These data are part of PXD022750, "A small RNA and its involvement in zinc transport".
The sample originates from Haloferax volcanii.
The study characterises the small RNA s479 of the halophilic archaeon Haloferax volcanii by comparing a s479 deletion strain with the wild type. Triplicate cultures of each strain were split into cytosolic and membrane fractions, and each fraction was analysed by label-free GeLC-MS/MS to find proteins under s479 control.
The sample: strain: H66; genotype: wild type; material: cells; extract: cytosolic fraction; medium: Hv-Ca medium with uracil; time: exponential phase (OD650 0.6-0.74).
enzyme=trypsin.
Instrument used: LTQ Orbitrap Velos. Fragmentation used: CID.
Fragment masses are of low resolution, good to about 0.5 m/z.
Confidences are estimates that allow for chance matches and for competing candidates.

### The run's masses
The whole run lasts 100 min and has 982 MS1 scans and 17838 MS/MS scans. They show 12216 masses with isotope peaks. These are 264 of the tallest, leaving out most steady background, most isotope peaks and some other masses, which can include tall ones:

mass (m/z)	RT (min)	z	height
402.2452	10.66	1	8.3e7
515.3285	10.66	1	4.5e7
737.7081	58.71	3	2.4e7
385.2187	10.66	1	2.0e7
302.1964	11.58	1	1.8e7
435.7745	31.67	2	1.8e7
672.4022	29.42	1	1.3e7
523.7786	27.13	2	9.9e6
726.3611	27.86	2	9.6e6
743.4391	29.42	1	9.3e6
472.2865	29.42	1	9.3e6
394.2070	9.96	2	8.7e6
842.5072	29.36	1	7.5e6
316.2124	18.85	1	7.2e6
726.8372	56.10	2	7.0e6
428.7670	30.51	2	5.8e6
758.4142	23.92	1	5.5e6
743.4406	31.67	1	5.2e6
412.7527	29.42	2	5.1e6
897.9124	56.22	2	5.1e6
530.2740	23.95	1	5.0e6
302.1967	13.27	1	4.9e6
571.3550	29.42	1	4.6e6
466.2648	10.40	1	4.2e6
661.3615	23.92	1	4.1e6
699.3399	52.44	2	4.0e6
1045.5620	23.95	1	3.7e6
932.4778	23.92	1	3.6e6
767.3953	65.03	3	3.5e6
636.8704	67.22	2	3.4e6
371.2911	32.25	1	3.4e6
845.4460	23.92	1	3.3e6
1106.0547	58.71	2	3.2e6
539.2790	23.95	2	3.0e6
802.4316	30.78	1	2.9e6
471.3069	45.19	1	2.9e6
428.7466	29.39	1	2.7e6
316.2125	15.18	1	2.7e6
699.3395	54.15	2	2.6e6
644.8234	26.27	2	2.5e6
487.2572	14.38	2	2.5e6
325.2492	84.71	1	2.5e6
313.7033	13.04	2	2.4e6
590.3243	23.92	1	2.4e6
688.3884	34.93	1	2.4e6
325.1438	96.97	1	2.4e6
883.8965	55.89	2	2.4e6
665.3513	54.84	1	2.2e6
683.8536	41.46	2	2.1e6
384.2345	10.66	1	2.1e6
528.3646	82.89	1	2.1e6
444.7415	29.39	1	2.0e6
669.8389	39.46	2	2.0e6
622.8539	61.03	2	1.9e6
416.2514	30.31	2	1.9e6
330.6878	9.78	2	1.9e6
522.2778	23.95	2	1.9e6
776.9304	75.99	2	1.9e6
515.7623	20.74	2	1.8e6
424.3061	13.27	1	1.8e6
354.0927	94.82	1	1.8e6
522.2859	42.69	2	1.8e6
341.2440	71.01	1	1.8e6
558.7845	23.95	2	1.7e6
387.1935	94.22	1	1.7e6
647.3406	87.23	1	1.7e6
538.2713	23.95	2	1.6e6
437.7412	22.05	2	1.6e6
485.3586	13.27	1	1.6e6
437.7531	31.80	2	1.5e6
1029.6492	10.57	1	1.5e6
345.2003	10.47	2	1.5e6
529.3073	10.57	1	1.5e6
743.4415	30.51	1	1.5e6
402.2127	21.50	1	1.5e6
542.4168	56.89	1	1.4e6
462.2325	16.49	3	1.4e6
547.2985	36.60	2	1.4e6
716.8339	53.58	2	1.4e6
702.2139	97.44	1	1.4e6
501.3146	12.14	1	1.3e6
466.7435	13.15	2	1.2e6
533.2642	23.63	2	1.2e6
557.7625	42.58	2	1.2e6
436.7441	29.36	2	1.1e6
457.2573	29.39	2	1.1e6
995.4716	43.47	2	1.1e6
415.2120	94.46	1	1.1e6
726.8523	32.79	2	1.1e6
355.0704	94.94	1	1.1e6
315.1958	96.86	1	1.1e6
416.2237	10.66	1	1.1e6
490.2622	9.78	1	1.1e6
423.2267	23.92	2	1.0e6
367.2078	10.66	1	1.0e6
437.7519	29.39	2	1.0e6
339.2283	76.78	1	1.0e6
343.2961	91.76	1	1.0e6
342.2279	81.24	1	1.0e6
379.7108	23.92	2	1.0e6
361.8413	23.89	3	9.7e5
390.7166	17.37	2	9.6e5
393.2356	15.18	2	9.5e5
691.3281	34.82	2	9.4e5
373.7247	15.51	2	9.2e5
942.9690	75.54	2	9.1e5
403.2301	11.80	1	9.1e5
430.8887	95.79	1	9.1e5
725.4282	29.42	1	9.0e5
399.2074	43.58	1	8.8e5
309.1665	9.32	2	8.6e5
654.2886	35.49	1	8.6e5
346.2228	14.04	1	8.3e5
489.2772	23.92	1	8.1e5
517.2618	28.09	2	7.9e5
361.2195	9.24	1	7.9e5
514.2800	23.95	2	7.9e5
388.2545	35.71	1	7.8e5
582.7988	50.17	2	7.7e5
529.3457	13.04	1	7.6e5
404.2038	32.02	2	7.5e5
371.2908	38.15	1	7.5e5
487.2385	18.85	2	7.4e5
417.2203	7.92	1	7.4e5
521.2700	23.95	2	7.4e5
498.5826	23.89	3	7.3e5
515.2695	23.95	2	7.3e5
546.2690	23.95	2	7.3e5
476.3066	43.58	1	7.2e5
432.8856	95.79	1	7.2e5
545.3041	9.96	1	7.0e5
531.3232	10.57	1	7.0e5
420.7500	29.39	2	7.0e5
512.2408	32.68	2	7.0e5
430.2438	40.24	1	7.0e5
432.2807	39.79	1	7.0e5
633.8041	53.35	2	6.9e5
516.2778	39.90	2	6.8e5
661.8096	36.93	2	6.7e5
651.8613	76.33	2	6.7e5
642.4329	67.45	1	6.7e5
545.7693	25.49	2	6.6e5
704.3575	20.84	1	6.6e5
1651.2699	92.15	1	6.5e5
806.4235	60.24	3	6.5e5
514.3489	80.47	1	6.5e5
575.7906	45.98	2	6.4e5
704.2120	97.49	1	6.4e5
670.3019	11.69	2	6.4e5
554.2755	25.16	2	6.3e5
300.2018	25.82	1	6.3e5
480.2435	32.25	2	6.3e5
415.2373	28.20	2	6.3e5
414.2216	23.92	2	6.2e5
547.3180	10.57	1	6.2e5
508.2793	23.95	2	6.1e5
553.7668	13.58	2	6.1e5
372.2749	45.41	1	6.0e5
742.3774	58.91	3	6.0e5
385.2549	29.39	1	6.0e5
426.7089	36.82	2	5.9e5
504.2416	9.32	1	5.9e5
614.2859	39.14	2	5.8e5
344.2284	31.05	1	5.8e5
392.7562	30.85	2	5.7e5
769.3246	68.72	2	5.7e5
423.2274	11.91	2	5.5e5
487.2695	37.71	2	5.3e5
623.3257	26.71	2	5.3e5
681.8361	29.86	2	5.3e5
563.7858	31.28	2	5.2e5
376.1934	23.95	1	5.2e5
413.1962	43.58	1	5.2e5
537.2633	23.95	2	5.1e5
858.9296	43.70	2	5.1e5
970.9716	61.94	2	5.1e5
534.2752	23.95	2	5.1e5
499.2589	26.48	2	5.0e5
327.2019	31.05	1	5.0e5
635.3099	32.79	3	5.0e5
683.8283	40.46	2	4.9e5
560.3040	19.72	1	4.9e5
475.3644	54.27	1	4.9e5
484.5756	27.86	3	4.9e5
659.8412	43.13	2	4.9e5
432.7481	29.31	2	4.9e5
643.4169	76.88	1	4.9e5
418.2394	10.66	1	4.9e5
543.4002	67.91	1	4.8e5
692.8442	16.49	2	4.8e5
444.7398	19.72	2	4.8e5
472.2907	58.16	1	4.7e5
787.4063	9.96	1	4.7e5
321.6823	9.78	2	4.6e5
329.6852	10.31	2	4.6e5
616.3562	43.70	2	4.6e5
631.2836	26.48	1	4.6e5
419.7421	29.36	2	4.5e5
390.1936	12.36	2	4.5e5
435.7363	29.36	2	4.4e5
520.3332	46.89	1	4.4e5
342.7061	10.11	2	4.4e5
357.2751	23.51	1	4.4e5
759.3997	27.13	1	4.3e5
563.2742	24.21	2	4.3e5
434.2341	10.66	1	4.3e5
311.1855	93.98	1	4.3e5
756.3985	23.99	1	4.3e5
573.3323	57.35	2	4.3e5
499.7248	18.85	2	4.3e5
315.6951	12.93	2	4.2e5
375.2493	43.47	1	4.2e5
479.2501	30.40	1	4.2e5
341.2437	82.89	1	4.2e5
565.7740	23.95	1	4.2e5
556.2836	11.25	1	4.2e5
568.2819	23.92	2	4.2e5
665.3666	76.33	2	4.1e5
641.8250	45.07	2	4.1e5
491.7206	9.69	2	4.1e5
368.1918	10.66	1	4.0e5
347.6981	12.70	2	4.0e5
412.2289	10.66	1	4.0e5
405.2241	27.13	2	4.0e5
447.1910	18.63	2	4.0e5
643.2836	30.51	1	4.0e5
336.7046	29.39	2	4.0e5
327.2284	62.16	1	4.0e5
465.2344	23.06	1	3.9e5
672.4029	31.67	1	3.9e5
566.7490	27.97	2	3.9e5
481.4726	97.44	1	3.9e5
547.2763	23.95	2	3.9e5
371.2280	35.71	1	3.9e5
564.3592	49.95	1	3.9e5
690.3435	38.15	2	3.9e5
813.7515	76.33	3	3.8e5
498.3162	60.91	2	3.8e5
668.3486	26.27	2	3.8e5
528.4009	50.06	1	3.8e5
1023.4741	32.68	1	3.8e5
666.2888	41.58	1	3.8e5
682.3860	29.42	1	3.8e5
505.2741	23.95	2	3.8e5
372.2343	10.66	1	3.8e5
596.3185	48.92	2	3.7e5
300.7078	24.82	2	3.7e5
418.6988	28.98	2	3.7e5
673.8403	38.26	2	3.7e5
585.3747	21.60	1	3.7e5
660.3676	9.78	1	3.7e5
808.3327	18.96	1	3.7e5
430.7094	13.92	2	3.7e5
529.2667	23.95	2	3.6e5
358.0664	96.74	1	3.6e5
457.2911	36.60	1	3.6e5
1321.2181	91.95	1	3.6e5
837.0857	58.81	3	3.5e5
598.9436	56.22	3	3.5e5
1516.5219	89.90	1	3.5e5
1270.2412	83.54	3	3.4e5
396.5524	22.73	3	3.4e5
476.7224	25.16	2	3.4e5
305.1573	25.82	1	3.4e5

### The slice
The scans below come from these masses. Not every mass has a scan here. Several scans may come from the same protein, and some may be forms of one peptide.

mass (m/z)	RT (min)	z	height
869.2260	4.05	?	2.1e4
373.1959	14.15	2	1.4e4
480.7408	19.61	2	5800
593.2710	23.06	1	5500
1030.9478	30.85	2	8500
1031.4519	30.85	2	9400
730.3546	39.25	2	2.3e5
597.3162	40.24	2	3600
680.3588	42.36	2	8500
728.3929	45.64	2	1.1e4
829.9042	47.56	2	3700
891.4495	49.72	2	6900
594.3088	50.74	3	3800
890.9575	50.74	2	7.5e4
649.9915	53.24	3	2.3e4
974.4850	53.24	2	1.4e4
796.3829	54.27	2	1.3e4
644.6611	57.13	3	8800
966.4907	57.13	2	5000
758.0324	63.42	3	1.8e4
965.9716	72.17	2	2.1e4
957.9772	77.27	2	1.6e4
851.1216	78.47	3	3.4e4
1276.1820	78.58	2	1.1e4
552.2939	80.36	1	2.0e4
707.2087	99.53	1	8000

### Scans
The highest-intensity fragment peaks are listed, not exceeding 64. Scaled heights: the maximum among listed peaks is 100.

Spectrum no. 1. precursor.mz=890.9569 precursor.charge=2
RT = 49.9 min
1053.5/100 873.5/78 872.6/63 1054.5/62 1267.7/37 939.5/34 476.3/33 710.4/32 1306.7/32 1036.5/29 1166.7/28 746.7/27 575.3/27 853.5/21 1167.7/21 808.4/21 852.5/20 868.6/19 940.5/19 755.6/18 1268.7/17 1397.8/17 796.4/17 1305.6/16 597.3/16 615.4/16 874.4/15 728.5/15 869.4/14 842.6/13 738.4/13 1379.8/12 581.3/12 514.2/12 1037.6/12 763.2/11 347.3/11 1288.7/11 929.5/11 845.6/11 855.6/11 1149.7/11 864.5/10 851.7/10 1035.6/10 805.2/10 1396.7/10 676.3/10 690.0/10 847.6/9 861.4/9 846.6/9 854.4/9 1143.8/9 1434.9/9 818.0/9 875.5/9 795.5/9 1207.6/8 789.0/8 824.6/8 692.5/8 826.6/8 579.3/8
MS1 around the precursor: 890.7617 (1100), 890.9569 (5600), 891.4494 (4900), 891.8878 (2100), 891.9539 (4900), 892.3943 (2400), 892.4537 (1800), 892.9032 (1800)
Call: TAVLETINSNYVETAR (very high)
What each peak is: y3 at 347.3 | y4 at 476.3 | b5 at 514.2 | y5 at 575.3 | b6-H2O at 597.3 | b6 at 615.4 | b7-H2O at 710.4 | b7 at 728.5 | y6 at 738.4 | y13 2+ at 755.6 | y14 2+ at 805.2 | b8-H2O at 824.6 | b8 at 842.6 | y7 at 852.5 | b9 at 929.5 | y8 at 939.5 | y8 isotope at 940.5 | y9-NH3 at 1036.5 | y9-NH3 isotope at 1037.6 | y9 at 1053.5 | y9 isotope at 1054.5 | y10 at 1166.7 | y10 isotope at 1167.7 | y11 at 1267.7 | y11 isotope at 1268.7 | b12-NH3 at 1288.7 | b12 at 1305.6 | y12 at 1396.7

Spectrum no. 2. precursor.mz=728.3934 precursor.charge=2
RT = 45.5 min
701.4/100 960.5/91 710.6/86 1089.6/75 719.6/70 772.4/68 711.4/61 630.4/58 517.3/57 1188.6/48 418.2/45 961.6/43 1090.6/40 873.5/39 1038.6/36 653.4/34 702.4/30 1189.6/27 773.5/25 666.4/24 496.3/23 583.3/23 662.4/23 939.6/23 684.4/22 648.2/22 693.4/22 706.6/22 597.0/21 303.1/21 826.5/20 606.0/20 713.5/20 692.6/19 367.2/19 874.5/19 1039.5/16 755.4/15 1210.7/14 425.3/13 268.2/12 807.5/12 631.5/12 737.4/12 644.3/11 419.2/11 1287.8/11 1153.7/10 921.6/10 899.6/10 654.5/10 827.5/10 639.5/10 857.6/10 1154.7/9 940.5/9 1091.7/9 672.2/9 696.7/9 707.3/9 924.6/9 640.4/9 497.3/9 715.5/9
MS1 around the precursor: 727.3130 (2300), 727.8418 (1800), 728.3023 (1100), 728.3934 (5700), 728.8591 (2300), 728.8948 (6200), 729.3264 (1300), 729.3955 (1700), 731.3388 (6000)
Call: APVVESTAALVDAGR (very high)
What each peak is: b3 at 268.2 | y3 at 303.1 | b4 at 367.2 | y4 at 418.2 | y4 isotope at 419.2 | b5 at 496.3 | b5 isotope at 497.3 | y5 at 517.3 | b6 at 583.3 | y6 at 630.4 | y6 isotope at 631.5 | b7-H2O at 666.4 | b7 at 684.4 | y7 at 701.4 | y7 isotope at 702.4 | precursor-H2O 2+ at 719.6 | b8-H2O at 737.4 | b8 at 755.4 | y8 at 772.4 | y8 isotope at 773.5 | b9 at 826.5 | b9 isotope at 827.5 | y9 at 873.5 | y9 isotope at 874.5 | b10-H2O at 921.6 | b10 at 939.6 | b10 isotope at 940.5 | y10 at 960.5 | y10 isotope at 961.6 | b11 at 1038.6 | b11 isotope at 1039.5 | y11 at 1089.6 | y11 isotope at 1090.6 | b12 at 1153.7 | b12 isotope at 1154.7 | y12 at 1188.6 | y12 isotope at 1189.6 | y13 at 1287.8

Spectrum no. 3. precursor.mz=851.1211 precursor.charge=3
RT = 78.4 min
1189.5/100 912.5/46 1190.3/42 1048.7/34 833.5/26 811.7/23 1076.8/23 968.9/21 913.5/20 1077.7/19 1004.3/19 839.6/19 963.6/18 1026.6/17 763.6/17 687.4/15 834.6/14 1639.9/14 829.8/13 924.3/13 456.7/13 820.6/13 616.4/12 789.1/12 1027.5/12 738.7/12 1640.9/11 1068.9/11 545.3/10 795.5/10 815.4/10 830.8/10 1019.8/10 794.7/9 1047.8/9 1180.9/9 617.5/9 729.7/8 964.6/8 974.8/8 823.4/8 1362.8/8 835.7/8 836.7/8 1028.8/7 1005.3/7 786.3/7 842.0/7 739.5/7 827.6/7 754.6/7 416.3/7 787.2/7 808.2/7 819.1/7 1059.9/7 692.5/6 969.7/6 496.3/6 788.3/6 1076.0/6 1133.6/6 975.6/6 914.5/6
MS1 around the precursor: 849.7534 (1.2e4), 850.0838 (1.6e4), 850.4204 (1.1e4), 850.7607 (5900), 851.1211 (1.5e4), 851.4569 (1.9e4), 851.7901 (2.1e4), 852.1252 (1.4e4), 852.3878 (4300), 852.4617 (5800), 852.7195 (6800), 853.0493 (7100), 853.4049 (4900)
Call: LGPLDPVSAILGTQYNPQAAEQIR (very high)
What each peak is: y3 at 416.3 | y8 2+ at 456.7 | b5 at 496.3 | y4 at 545.3 | y5 at 616.4 | y6 at 687.4 | b7 at 692.5 | y13 2+ at 738.7 | b15-H2O 2+ at 754.6 | b15 2+ at 763.6 | b16-H2O 2+ at 811.7 | y7 at 815.4 | b16 2+ at 820.6 | y8 at 912.5 | y8 isotope at 913.5 | b10 at 963.6 | b10 isotope at 964.6 | b19 2+ at 968.9 | b20 2+ at 1004.3 | y9 at 1026.6 | y9 isotope at 1027.5 | a11 at 1048.7 | b21 2+ at 1068.9 | b11 at 1076.8 | b11 isotope at 1077.7 | b23 2+ or y10 at 1189.5 | b14 at 1362.8 | b16 at 1639.9 | b16 isotope at 1640.9

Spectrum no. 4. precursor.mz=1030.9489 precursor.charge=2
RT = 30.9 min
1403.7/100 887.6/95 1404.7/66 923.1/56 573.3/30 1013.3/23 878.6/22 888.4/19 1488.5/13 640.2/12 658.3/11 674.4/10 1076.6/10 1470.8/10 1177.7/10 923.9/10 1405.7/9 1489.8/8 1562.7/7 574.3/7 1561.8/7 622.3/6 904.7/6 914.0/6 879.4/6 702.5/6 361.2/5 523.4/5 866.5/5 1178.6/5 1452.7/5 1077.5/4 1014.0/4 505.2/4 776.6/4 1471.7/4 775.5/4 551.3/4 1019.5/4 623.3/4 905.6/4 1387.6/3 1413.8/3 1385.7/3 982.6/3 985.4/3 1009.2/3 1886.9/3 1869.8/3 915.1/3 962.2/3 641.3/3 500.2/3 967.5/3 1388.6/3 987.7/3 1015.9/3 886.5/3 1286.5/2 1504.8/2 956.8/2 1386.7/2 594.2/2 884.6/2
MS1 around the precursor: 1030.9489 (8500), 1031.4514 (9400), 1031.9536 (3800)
Call: TDAPDGTPETGDETTPDSVR (very high)
What each peak is: y3 at 361.2 | b5 at 500.2 | y5 at 573.3 | y5 isotope at 574.3 | b7-H2O at 640.2 | b7 at 658.3 | y6 at 674.4 | y13 2+ at 702.5 | y7 at 775.5 | b9-H2O at 866.5 | y17-H2O 2+ at 878.6 | y8-H2O at 886.5 | y17 2+ at 887.6 | y18 2+ at 923.1 | b10-H2O at 967.5 | b10 at 985.4 | y9 at 1019.5 | y10 at 1076.6 | y10 isotope at 1077.5 | y11 at 1177.7 | y11 isotope at 1178.6 | b13 at 1286.5 | y13-H2O at 1385.7 | b14 at 1387.6 | b14 isotope at 1388.6 | y13 at 1403.7 | y13 isotope at 1404.7 | b15-H2O at 1470.8 | b15-H2O isotope at 1471.7 | b15 at 1488.5 | y14 at 1504.8 | y15 at 1561.8 | y15 isotope at 1562.7 | b19-NH3 at 1869.8 | b19 at 1886.9

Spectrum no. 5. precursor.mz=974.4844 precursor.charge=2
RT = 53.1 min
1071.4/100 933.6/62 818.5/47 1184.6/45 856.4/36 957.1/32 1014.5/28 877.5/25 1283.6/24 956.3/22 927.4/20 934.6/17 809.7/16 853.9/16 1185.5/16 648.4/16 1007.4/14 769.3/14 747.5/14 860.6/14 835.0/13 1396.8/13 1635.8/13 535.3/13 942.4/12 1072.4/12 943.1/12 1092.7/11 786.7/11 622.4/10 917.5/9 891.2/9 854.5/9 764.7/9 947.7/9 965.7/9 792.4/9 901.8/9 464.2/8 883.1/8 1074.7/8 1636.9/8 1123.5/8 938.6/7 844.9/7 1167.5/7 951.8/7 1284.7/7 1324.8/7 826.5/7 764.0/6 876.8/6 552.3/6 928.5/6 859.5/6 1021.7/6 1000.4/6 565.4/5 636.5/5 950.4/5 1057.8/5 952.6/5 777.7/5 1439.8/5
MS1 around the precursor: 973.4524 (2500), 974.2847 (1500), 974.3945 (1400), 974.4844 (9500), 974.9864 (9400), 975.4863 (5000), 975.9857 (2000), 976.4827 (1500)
Call: QIAPAALVLGSASM(+15.99)GNEM(+15.99)R (very high)
What each peak is: b5-NH3 at 464.2 | b6-NH3 at 535.3 | b6 at 552.3 | y4 at 565.4 | y5 at 622.4 | b7-NH3 at 648.4 | b8-NH3 at 747.5 | b8 at 764.7 | y6 at 769.3 | y16 2+ at 818.5 | y17 2+ at 853.9 | y7 at 856.4 | b9-H2O at 859.5 | b9-NH3 at 860.6 | b9 at 877.5 | b10-NH3 at 917.5 | y8 at 927.4 | y8 isotope at 928.5 | b10 at 934.6 | precursor-H2O 2+ at 965.7 | y9 at 1014.5 | b11 at 1021.7 | y10 at 1071.4 | y10 isotope at 1072.4 | b12-H2O at 1074.7 | b12 at 1092.7 | y11-NH3 at 1167.5 | y11 at 1184.6 | y11 isotope at 1185.5 | y12 at 1283.6 | y12 isotope at 1284.7 | y13 at 1396.8 | y16 at 1635.8 | y16 isotope at 1636.9

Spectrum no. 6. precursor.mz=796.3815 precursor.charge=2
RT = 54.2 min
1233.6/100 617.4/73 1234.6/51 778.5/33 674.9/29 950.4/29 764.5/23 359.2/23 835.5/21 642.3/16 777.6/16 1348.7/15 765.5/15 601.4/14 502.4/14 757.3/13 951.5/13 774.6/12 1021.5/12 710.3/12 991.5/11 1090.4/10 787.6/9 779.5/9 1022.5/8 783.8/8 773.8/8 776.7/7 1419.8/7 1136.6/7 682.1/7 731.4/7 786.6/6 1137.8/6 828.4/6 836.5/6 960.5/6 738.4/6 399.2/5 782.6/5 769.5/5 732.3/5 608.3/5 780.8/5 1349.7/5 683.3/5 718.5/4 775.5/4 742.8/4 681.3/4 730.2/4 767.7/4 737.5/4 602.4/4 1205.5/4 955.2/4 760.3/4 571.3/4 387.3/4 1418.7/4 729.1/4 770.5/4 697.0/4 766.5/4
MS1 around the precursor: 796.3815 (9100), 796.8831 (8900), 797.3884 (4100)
Call: TAADPDADAYVDLVR (very high)
What each peak is: b4 at 359.2 | y3 at 387.3 | y4 at 502.4 | b6 at 571.3 | y5 at 601.4 | y5 isotope at 602.4 | y11 2+ at 617.4 | b7 at 642.3 | y12 2+ at 674.9 | y13 2+ at 710.3 | b8 at 757.3 | y6 at 764.5 | y6 isotope at 765.5 | precursor-H2O 2+ at 787.6 | b9 at 828.4 | y7 at 835.5 | y7 isotope at 836.5 | y8 at 950.4 | y8 isotope at 951.5 | b10 at 991.5 | y9 at 1021.5 | y9 isotope at 1022.5 | b11 at 1090.4 | y10 at 1136.6 | b12 at 1205.5 | y11 at 1233.6 | y11 isotope at 1234.6 | y12 at 1348.7 | y12 isotope at 1349.7 | y13 at 1419.8

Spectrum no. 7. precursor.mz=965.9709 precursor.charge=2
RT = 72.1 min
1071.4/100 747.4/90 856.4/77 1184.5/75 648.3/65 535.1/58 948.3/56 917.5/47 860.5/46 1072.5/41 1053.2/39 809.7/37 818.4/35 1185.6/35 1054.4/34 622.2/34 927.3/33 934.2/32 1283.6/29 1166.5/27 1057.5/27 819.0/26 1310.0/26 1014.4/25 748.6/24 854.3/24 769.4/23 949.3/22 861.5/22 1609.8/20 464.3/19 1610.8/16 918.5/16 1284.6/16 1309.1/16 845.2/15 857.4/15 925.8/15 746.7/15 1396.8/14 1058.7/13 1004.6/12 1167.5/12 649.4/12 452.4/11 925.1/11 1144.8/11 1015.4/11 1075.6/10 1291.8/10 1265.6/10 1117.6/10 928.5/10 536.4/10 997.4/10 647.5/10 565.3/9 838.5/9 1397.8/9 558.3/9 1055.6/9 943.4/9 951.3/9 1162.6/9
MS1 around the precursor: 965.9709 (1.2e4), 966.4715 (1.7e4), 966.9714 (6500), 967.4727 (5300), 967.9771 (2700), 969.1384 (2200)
Relative to scan 5, the neutral mass is about 17.03 Da lighter. The peaks in common include scan 5's y7, y8, y9, y10, y11, y12, y13 and y16 2+. Shifted by that mass: that scan's b8 to 747.4, b9 to 860.5, b10 to 917.5, b11 to 1004.6, b12 to 1075.6.
Call: (-17.03)-QIAPAALVLGSASM(+15.99)GNEM(+15.99)R (very high)
What each peak is: b5 at 464.3 | y4 at 565.3 | y5 at 622.2 | b7 at 648.3 | b7 isotope at 649.4 | b8 at 747.4 | b8 isotope at 748.6 | y6 at 769.4 | y16 2+ at 818.4 | y7 at 856.4 | y7 isotope at 857.4 | b9 at 860.5 | b9 isotope at 861.5 | b10 at 917.5 | b10 isotope at 918.5 | y8 at 927.3 | y8 isotope at 928.5 | b11 at 1004.6 | y9 at 1014.4 | y9 isotope at 1015.4 | b12-H2O at 1057.5 | y10 at 1071.4 | y10 isotope at 1072.5 | b12 at 1075.6 | b13 at 1162.6 | y11-H2O at 1166.5 | y11 at 1184.5 | y11 isotope at 1185.6 | y12 at 1283.6 | y12 isotope at 1284.6 | y13 at 1396.8 | y13 isotope at 1397.8 | b17 at 1609.8 | b17 isotope at 1610.8

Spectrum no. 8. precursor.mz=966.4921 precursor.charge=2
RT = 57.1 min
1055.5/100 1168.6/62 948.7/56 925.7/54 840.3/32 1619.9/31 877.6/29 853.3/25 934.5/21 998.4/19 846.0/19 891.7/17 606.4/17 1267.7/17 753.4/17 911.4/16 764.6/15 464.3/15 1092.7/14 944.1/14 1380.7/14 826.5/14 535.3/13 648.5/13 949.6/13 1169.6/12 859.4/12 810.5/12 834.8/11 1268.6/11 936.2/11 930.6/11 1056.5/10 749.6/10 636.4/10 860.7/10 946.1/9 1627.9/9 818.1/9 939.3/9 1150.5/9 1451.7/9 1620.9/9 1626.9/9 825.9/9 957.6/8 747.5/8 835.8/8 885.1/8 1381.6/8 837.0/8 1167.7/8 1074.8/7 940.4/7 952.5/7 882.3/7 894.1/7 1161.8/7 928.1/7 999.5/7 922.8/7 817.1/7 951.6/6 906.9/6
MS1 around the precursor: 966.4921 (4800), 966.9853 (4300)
Relative to scan 5, this peptide measures about 15.98 Da lighter. Recurring here: that scan's b8, b9, b10 and b12. Moved by the same mass: scan 5's y5 to 606.4, y6 to 753.4, y7 to 840.3, y8 to 911.4, y9 to 998.4.
Call: QIAPAALVLGSASM(+15.99)GNEMR (high)
What each peak is: b5-NH3 at 464.3 | b6-NH3 at 535.3 | y5 at 606.4 | b7-NH3 at 648.5 | b8-NH3 at 747.5 | y6 at 753.4 | b8 at 764.6 | y16 2+ at 810.5 | y7 at 840.3 | y17 2+ at 846.0 | b9-NH3 at 860.7 | b9 at 877.6 | y8 at 911.4 | b10 at 934.5 | precursor-H2O 2+ at 957.6 | y9 at 998.4 | y9 isotope at 999.5 | y10 at 1055.5 | y10 isotope at 1056.5 | b12-H2O at 1074.8 | b12 at 1092.7 | y11-H2O at 1150.5 | b13-H2O at 1161.8 | y11 at 1168.6 | y11 isotope at 1169.6 | y12 at 1267.7 | y12 isotope at 1268.6 | y13 at 1380.7 | y13 isotope at 1381.6 | y14 at 1451.7 | y16 at 1619.9 | y16 isotope at 1620.9 | b17 at 1626.9 | b17 isotope at 1627.9

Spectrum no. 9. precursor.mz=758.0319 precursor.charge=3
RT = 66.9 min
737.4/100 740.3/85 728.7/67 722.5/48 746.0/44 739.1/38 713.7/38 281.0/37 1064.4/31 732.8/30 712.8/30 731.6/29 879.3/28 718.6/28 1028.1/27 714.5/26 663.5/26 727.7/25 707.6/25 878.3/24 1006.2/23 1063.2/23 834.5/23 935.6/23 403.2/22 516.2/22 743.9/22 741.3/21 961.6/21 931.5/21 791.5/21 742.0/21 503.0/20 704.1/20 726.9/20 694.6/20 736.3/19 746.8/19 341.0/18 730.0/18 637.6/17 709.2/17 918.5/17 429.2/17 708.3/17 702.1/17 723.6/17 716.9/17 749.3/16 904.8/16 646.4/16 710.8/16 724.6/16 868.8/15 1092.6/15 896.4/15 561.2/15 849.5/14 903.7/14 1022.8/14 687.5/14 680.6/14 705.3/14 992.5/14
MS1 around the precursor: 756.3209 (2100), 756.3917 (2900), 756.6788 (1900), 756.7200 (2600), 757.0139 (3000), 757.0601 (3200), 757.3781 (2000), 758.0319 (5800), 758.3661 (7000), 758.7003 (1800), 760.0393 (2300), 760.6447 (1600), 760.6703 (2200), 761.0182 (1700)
Call: unassigned

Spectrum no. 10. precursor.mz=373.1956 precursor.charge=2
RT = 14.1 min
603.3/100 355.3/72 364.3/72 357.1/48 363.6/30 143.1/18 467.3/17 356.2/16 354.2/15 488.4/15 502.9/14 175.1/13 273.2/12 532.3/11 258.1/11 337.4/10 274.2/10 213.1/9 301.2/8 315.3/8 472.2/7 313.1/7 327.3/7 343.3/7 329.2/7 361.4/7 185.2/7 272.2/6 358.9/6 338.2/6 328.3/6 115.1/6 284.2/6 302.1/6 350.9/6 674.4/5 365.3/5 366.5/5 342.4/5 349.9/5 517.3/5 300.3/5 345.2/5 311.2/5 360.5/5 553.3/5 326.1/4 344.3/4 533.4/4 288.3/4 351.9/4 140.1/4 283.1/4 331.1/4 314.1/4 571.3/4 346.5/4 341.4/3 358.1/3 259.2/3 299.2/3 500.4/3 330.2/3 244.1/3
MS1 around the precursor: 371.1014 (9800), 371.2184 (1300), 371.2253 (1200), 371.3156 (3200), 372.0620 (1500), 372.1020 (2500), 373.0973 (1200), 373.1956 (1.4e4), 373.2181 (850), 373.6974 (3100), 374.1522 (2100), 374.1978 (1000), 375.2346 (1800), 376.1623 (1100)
Call: AADDVVR (high)
What each peak is: a2 at 115.1 | b2 at 143.1 | y1 at 175.1 | b3 at 258.1 | y2 at 274.2 | y3-H2O at 355.3 | precursor-H2O 2+ at 364.3 | b5 at 472.2 | y4 at 488.4 | b6-H2O at 553.3 | b6 at 571.3 | y5 at 603.3 | y6 at 674.4

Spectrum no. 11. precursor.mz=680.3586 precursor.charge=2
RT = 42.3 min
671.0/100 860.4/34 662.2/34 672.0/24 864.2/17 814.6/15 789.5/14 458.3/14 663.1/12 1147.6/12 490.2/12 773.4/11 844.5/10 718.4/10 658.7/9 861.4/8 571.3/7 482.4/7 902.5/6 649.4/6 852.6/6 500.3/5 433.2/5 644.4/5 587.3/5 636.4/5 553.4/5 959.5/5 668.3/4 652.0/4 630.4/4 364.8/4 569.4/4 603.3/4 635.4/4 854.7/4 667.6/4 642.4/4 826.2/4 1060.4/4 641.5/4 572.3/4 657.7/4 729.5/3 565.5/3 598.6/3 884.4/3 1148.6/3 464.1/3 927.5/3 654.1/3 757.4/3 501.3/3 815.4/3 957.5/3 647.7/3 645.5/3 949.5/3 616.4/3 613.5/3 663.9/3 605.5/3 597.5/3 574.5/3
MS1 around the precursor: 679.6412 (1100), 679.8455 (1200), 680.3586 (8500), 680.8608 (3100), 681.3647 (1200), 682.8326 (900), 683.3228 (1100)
Call: VISTVAADLGEER (very high)
What each peak is: y3 at 433.2 | b5-H2O at 482.4 | y4 at 490.2 | b5 at 500.3 | b6-H2O at 553.4 | b6 at 571.3 | b6 isotope at 572.3 | y5 at 603.3 | b7 at 642.4 | precursor-H2O 2+ at 671.0 | y6 at 718.4 | b8 at 757.4 | y7 at 789.5 | b9-H2O at 852.6 | y8 at 860.4 | y8 isotope at 861.4 | b10 at 927.5 | y9 at 959.5 | y11 at 1147.6 | y11 isotope at 1148.6

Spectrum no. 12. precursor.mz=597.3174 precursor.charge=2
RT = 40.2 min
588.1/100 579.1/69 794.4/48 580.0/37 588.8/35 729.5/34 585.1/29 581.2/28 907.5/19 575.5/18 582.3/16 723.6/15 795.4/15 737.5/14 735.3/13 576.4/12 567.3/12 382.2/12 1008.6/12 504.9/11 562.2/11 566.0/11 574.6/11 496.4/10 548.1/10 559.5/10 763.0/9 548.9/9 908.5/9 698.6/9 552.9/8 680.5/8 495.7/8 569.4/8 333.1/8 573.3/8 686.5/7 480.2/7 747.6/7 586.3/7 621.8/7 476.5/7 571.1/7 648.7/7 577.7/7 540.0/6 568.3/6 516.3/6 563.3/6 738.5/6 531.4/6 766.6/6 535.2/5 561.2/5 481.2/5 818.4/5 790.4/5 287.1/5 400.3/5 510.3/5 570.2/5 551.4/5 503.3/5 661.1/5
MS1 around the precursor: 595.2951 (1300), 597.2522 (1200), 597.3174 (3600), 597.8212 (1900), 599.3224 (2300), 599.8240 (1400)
Call: GQTIGGVTFTGR (very high)
What each peak is: b3 at 287.1 | y3 at 333.1 | b4-H2O at 382.2 | b4 at 400.3 | y4 at 480.2 | y10 2+ at 504.9 | precursor-H2O 2+ at 588.1 | y6 at 680.5 | y7 at 737.5 | y7 isotope at 738.5 | y8 at 794.4 | y8 isotope at 795.4 | y9 at 907.5 | y9 isotope at 908.5 | y10 at 1008.6

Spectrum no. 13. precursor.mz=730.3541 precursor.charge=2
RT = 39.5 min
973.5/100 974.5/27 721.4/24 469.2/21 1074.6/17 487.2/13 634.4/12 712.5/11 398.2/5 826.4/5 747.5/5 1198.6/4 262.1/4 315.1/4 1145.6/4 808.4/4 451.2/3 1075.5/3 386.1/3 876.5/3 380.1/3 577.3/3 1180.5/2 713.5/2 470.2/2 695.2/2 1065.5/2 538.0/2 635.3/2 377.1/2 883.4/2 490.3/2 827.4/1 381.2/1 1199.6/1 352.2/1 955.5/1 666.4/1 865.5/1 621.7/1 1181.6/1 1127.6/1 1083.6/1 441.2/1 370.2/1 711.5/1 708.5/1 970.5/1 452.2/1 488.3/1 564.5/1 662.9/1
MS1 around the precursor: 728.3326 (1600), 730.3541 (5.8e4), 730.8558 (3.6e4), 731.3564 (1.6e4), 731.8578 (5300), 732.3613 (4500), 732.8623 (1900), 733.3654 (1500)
Call: AGADATPELGSIDSR (very high)
What each peak is: y2 at 262.1 | b4 at 315.1 | b5 at 386.1 | b6-H2O at 469.2 | b6 at 487.2 | b6 isotope at 488.3 | y4 at 490.3 | y5 at 577.3 | y6 at 634.4 | y6 isotope at 635.3 | b8-H2O at 695.2 | precursor-H2O 2+ at 721.4 | y7 at 747.5 | b9-H2O at 808.4 | b9 at 826.4 | b9 isotope at 827.4 | y8 at 876.5 | y9 at 973.5 | y9 isotope at 974.5 | y10 at 1074.6 | y10 isotope at 1075.5 | y11 at 1145.6 | b13-H2O at 1180.5 | b13-H2O isotope at 1181.6 | b13 at 1198.6 | b13 isotope at 1199.6

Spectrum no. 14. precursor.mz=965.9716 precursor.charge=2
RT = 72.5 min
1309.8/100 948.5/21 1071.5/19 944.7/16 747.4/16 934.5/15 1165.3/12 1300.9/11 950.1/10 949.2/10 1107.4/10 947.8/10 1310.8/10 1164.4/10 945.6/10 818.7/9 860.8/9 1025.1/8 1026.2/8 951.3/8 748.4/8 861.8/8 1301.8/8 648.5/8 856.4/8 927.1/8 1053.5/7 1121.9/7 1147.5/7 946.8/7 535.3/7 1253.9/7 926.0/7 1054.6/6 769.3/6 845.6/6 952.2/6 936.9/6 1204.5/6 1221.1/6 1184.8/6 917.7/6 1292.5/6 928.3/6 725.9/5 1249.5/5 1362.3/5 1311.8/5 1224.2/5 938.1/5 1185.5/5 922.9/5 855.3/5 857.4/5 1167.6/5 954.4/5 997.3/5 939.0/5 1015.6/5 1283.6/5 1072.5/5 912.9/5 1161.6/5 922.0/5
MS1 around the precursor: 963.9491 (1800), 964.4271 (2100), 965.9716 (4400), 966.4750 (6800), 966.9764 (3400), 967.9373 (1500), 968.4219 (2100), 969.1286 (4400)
The same precursor as scan 7 and at about the same time. Recurring here: that scan's b7, b8, b10, y6, y7, y10, y12 and y16 2+.
Call: (-17.03)-QIAPAALVLGSASM(+15.99)GNEM(+15.99)R (very high)
What each peak is: b6 at 535.3 | b7 at 648.5 | b8 at 747.4 | b8 isotope at 748.4 | y6 at 769.3 | y16 2+ at 818.7 | y7 at 856.4 | y7 isotope at 857.4 | b10 at 917.7 | y10-H2O at 1053.5 | y10 at 1071.5 | y10 isotope at 1072.5 | y11-NH3 at 1167.6 | y12 at 1283.6 | b14 at 1309.8 | b14 isotope at 1310.8

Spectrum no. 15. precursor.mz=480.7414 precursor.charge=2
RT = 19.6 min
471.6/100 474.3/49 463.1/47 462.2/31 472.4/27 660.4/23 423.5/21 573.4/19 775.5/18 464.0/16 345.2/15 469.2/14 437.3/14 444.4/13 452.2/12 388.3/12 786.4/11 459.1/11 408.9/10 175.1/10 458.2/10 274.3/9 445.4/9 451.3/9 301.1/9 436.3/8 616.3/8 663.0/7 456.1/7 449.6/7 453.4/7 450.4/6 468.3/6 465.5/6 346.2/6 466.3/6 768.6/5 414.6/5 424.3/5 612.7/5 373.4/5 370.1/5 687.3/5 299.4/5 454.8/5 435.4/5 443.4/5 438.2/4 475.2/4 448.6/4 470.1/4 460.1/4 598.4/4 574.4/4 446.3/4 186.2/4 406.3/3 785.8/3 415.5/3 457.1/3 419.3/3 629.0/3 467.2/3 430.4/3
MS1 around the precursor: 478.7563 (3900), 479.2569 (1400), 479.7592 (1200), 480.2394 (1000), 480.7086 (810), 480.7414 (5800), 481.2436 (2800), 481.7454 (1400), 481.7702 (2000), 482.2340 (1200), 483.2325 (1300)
Call: GGADSVEAVR (very high)
What each peak is: y1 at 175.1 | b3 at 186.2 | y2 at 274.3 | b4 at 301.1 | y3 at 345.2 | b5-H2O at 370.1 | b5 or y7 2+ at 388.3 | y9 2+ at 452.2 | b6-H2O at 469.2 | b6-H2O isotope at 470.1 | precursor-H2O 2+ at 471.6 | y4 at 474.3 | y4 isotope at 475.2 | y5 at 573.4 | y5 isotope at 574.4 | b7 at 616.3 | y6 at 660.4 | b8 at 687.3 | y7 at 775.5 | b9 at 786.4

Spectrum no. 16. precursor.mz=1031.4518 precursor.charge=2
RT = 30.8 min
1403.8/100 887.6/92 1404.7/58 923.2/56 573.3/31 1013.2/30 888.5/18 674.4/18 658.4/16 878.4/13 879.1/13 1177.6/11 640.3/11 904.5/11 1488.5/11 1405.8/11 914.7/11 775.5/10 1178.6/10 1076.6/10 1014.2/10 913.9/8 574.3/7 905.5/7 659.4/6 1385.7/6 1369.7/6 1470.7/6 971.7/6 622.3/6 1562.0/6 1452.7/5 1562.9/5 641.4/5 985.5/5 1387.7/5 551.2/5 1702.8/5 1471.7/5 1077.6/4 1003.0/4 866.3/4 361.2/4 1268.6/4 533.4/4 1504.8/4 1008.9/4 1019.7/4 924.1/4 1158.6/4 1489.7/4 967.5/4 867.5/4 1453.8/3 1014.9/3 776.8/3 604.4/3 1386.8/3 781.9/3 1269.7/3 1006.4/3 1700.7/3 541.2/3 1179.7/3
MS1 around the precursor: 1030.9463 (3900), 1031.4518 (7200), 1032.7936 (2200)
Call: TDAPDGTPETGDETTPDSVR with an M+1 precursor (very high)
What each peak is: y3 at 361.2 | y5 at 573.3 | y5 isotope at 574.3 | b7-H2O at 640.3 | b7-H2O isotope at 641.4 | b7 at 658.4 | b7 isotope at 659.4 | y6 at 674.4 | y7 at 775.5 | b9-H2O at 866.3 | y17-H2O 2+ at 878.4 | y17 2+ at 887.6 | y8 at 904.5 | y8 isotope at 905.5 | y18 2+ at 923.2 | b10-H2O at 967.5 | b10 at 985.5 | y9 at 1019.7 | y10 at 1076.6 | y10 isotope at 1077.6 | y11 at 1177.6 | y11 isotope at 1178.6 | b13-H2O at 1268.6 | b13-H2O isotope at 1269.7 | b14-H2O at 1369.7 | y13-H2O at 1385.7 | b14 at 1387.7 | y13 at 1403.8 | y13 isotope at 1404.7 | b15-H2O at 1470.7 | b15-H2O isotope at 1471.7 | b15 at 1488.5 | b15 isotope at 1489.7 | y14 at 1504.8 | b17 at 1700.7

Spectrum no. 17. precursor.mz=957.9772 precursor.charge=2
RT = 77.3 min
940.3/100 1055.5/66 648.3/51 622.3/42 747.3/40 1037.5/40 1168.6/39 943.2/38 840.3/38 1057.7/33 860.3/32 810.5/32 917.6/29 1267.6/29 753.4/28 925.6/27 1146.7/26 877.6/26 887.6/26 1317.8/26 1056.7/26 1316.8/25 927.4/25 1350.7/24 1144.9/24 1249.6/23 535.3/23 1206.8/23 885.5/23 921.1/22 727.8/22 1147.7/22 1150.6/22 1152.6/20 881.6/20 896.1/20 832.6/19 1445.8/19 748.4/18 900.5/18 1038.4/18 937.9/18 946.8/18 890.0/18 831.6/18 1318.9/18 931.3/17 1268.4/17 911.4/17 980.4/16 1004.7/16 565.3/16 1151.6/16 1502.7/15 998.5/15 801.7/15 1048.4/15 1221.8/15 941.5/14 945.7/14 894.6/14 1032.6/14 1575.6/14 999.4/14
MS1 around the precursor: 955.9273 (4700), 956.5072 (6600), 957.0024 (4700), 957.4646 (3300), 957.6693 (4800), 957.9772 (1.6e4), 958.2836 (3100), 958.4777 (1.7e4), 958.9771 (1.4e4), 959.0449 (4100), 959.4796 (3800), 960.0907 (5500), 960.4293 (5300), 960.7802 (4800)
Relative to scan 7, this peptide measures about 15.99 Da lighter. Shared peaks include that scan's b7, b8, b9, b10, b11, y4 and y5. Shifted by that mass: that scan's y6 to 753.4, y7 to 840.3, y8 to 911.4, y9 to 998.5, y10 to 1055.5.
Call: (-17.03)-QIAPAALVLGSASMGNEM(+15.99)R (very high)
What each peak is: b6 at 535.3 | y4 at 565.3 | y5 at 622.3 | b7 at 648.3 | b8 at 747.3 | b8 isotope at 748.4 | y6 at 753.4 | y16 2+ at 810.5 | y7 at 840.3 | b9 at 860.3 | b10-NH3 at 900.5 | y8 at 911.4 | b10 at 917.6 | y9-H2O at 980.4 | y9 at 998.5 | b11 at 1004.7 | y10 at 1055.5 | y10 isotope at 1056.7 | b12-H2O at 1057.7 | y11-H2O at 1150.6 | y11-H2O isotope at 1151.6 | y11 at 1168.6 | y12-H2O at 1249.6 | y12 at 1267.6 | b15 at 1350.7

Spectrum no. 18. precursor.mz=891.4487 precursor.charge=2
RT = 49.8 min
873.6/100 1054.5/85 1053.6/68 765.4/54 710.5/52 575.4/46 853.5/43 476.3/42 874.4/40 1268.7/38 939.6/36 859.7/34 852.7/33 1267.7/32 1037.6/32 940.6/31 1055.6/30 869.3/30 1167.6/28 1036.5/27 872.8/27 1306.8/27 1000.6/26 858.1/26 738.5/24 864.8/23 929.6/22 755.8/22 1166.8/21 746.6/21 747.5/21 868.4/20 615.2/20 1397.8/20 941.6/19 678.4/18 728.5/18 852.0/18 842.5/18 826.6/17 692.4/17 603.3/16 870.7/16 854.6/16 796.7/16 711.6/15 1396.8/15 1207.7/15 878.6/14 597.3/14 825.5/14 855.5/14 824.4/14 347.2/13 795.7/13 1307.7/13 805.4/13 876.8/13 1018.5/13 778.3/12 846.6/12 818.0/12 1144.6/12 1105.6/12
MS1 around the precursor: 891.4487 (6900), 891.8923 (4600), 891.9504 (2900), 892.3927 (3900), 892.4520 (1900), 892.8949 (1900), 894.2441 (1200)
Relative to scan 1, the neutral mass is about 0.98 Da heavier. Shared peaks include that scan's b7, b8, b9, y3, y4, y5 and y6.
Call: TAVLETINSN(+0.98)YVETAR (high)
What each peak is: y3 at 347.2 | y4 at 476.3 | y5 at 575.4 | b7-H2O at 710.5 | b7-H2O isotope at 711.6 | b7 at 728.5 | y6 at 738.5 | b8-NH3 at 825.5 | b8 at 842.5 | y7 at 853.5 | y7 isotope at 854.6 | b9 at 929.6 | y8 at 940.6 | y8 isotope at 941.6 | y9-H2O at 1036.5 | y9-NH3 at 1037.6 | y9 at 1054.5 | y9 isotope at 1055.6 | y10 at 1167.6 | b11 at 1207.7 | y11 at 1268.7 | b12 at 1306.8 | b12 isotope at 1307.7 | y12 at 1397.8

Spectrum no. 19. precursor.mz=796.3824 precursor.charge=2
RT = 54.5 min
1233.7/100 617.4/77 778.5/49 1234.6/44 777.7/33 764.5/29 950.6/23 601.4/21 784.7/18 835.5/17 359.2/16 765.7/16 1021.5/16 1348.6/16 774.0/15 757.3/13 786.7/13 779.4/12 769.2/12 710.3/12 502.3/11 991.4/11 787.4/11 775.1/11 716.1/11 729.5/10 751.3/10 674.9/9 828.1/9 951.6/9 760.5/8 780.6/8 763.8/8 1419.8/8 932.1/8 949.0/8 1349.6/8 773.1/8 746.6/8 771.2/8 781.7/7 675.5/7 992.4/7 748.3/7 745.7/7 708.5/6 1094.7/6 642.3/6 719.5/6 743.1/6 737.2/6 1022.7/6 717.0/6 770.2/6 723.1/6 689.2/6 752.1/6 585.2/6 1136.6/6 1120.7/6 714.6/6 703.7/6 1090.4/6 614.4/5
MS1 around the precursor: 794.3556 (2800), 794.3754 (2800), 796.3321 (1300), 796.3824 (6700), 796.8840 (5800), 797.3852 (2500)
Same precursor as scan 6 and at about the same time. Recurring here: that scan's y9, y10, y11, y11 2+, y12, y12 2+, y13 and y13 2+.
Call: TAADPDADAYVDLVR (very high)
What each peak is: b4 at 359.2 | y4 at 502.3 | y5 at 601.4 | a7 at 614.4 | y11 2+ at 617.4 | b7 at 642.3 | y12 2+ at 674.9 | y13 2+ at 710.3 | b8 at 757.3 | y6 at 764.5 | precursor-H2O 2+ at 787.4 | y7 at 835.5 | y8 at 950.6 | y8 isotope at 951.6 | b10 at 991.4 | b10 isotope at 992.4 | y9 at 1021.5 | y9 isotope at 1022.7 | b11 at 1090.4 | y10 at 1136.6 | y11 at 1233.7 | y11 isotope at 1234.6 | y12 at 1348.6 | y12 isotope at 1349.6 | y13 at 1419.8

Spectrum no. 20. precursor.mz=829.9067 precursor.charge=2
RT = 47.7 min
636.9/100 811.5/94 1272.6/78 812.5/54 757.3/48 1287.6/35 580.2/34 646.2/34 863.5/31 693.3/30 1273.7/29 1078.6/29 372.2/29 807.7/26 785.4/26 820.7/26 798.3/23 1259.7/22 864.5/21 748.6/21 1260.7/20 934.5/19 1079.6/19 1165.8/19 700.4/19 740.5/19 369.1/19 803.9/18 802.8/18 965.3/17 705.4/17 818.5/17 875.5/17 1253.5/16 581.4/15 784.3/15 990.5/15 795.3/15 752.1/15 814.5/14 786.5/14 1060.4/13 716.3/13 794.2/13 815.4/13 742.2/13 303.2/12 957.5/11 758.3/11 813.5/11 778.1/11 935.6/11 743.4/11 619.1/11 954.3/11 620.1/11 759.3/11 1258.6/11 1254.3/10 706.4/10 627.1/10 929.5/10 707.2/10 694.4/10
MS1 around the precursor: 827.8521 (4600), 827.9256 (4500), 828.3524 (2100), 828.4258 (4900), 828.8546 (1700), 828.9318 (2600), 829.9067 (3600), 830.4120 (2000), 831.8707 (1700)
Call: GVTEPNADGLDFAPGAK (high)
What each peak is: b4-H2O at 369.1 | y4 at 372.2 | b6-H2O at 580.2 | y13 2+ at 636.9 | y7 at 705.4 | y15 2+ at 752.1 | b8 at 784.3 | y8 at 818.5 | y9 at 875.5 | b10 at 954.3 | y10 at 990.5 | y13 at 1272.6 | y13 isotope at 1273.7 | b13 at 1287.6

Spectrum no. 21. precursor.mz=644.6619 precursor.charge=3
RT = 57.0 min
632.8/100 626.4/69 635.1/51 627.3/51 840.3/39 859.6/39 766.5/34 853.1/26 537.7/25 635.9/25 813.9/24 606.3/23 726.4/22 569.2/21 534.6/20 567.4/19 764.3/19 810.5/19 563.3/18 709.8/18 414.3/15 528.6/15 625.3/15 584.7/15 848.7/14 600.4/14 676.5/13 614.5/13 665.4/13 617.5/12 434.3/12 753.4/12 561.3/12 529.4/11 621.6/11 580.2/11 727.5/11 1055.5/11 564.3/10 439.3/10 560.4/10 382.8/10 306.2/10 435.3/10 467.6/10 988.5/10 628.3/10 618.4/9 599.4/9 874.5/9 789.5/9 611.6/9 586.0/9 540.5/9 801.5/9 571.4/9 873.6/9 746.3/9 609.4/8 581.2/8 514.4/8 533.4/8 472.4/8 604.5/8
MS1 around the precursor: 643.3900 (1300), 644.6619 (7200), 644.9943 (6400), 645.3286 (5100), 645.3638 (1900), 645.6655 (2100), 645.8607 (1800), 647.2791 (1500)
The same neutral mass as scan 8, at another charge and at about the same time. Shared peaks include scan 8's b8, y5, y6, y7, y10 and y16 2+.
Call: QIAPAALVLGSASM(+15.99)GNEMR (very high)
What each peak is: y2 at 306.2 | b9 2+ at 439.3 | y11 2+ at 584.7 | y5 at 606.3 | b7 at 665.4 | y14 2+ at 726.4 | y6 at 753.4 | b8 at 764.3 | y16 2+ at 810.5 | b17 2+ at 813.9 | y7 at 840.3 | y10 at 1055.5

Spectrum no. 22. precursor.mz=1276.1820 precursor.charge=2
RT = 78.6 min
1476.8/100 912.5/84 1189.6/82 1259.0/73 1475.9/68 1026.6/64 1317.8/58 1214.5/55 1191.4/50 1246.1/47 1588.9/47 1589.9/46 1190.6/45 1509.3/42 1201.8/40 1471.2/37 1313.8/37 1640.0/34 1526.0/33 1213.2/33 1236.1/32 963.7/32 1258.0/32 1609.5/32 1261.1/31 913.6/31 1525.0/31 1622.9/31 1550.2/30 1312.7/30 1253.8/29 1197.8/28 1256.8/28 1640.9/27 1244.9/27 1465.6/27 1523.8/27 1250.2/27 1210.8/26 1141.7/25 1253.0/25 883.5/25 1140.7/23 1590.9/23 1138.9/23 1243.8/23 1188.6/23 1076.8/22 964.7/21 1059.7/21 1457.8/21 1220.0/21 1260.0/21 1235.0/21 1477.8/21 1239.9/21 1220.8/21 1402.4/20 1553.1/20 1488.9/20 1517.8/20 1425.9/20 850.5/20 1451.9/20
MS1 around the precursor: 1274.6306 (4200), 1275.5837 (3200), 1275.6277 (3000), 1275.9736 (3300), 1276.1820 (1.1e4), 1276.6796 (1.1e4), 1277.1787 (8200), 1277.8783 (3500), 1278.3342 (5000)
The same neutral mass as scan 3, in a different charge state and at about the same time. Shared peaks include scan 3's b10, b11, b16, y8 and y9.
Call: LGPLDPVSAILGTQYNPQAAEQIR (high)
What each peak is: b9 at 850.5 | y8 at 912.5 | y8 isotope at 913.6 | b10 at 963.7 | b10 isotope at 964.7 | y9 at 1026.6 | b11 at 1076.8 | y10 at 1189.6 | y10 isotope at 1190.6 | y22 2+ at 1191.4 | y23 2+ at 1220.0 | b13 at 1235.0 | y11 at 1317.8 | y13-H2O at 1457.8 | y13 at 1475.9 | b15 at 1526.0 | y14 at 1588.9 | y14 isotope at 1589.9 | b16 at 1640.0 | b16 isotope at 1640.9

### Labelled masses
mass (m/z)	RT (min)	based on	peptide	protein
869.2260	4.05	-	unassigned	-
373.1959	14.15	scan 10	AADDVVR	Nucleotidyltransferase domain-containing protein (A0A8T5CIR1)
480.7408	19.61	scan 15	GGADSVEAVR	Cob(I)yrinic acid a,c-diamide adenosyltransferase (A0A8T5CHD4)
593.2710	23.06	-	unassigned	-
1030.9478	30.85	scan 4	TDAPDGTPETGDETTPDSVR	Cob(I)yrinic acid a,c-diamide adenosyltransferase (A0A8T5CHD4)
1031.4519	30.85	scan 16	TDAPDGTPETGDETTPDSVR with an M+1 precursor	Cob(I)yrinic acid a,c-diamide adenosyltransferase (A0A8T5CHD4)
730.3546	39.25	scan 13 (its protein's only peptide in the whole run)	AGADATPELGSIDSR	Metal ABC transporter permease (A0A8T5CPW4) (rests on one peptide)
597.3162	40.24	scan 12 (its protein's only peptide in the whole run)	GQTIGGVTFTGR	Uncharacterized protein (A0A558G917) (rests on one peptide)
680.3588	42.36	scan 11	VISTVAADLGEER	Nucleotidyltransferase domain-containing protein (A0A8T5CIR1)
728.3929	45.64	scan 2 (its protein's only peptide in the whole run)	APVVESTAALVDAGR	DUF368 domain-containing protein (A0A8T5CB26) (rests on one peptide)
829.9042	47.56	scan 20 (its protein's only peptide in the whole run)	GVTEPNADGLDFAPGAK	c-Des (rests on one peptide)
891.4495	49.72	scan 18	TAVLETINSN(+0.98)YVETAR	ABC transporter permease (A0A8T5BYT2)
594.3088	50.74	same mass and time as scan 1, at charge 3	TAVLETINSNYVETAR	ABC transporter permease (A0A8T5BYT2)
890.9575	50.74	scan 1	TAVLETINSNYVETAR	ABC transporter permease (A0A8T5BYT2)
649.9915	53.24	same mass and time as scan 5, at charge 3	QIAPAALVLGSASM(+15.99)GNEM(+15.99)R	ABC transporter permease (A0A8T5BYT2)
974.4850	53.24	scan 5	QIAPAALVLGSASM(+15.99)GNEM(+15.99)R	ABC transporter permease (A0A8T5BYT2)
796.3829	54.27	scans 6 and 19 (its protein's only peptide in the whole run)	TAADPDADAYVDLVR	proline dehydrogenase (A0A8T5CJN6) (rests on one peptide)
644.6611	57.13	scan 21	QIAPAALVLGSASM(+15.99)GNEMR	ABC transporter permease (A0A8T5BYT2)
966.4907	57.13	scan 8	QIAPAALVLGSASM(+15.99)GNEMR	ABC transporter permease (A0A8T5BYT2)
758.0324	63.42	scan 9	unassigned	-
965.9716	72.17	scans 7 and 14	(-17.03)-QIAPAALVLGSASM(+15.99)GNEM(+15.99)R	ABC transporter permease (A0A8T5BYT2)
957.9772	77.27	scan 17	(-17.03)-QIAPAALVLGSASMGNEM(+15.99)R	ABC transporter permease (A0A8T5BYT2)
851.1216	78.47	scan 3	LGPLDPVSAILGTQYNPQAAEQIR	ABC transporter permease (A0A8T5BYT2)
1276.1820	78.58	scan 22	LGPLDPVSAILGTQYNPQAAEQIR	ABC transporter permease (A0A8T5BYT2)
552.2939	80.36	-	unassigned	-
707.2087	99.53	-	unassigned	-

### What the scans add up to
- Scans 1, 3, 5, 7, 8, 14, 17, 18, 21 and 22: 3 peptides of ABC transporter permease (JK351_06260, A0A8T5BYT2). These scans cover residues 31-54, 214-232 and 236-251 of its 349 residues.
- Scans 4, 15 and 16: 2 peptides of Cob(I)yrinic acid a,c-diamide adenosyltransferase (JK351_16720, A0A8T5CHD4). These scans cover residues 2-21 and 83-92 of its 239 residues.
- Scans 10 and 11: 2 peptides of Nucleotidyltransferase domain-containing protein (JK351_19840, A0A8T5CIR1). These scans cover residues 28-34 and 165-177 of its 229 residues.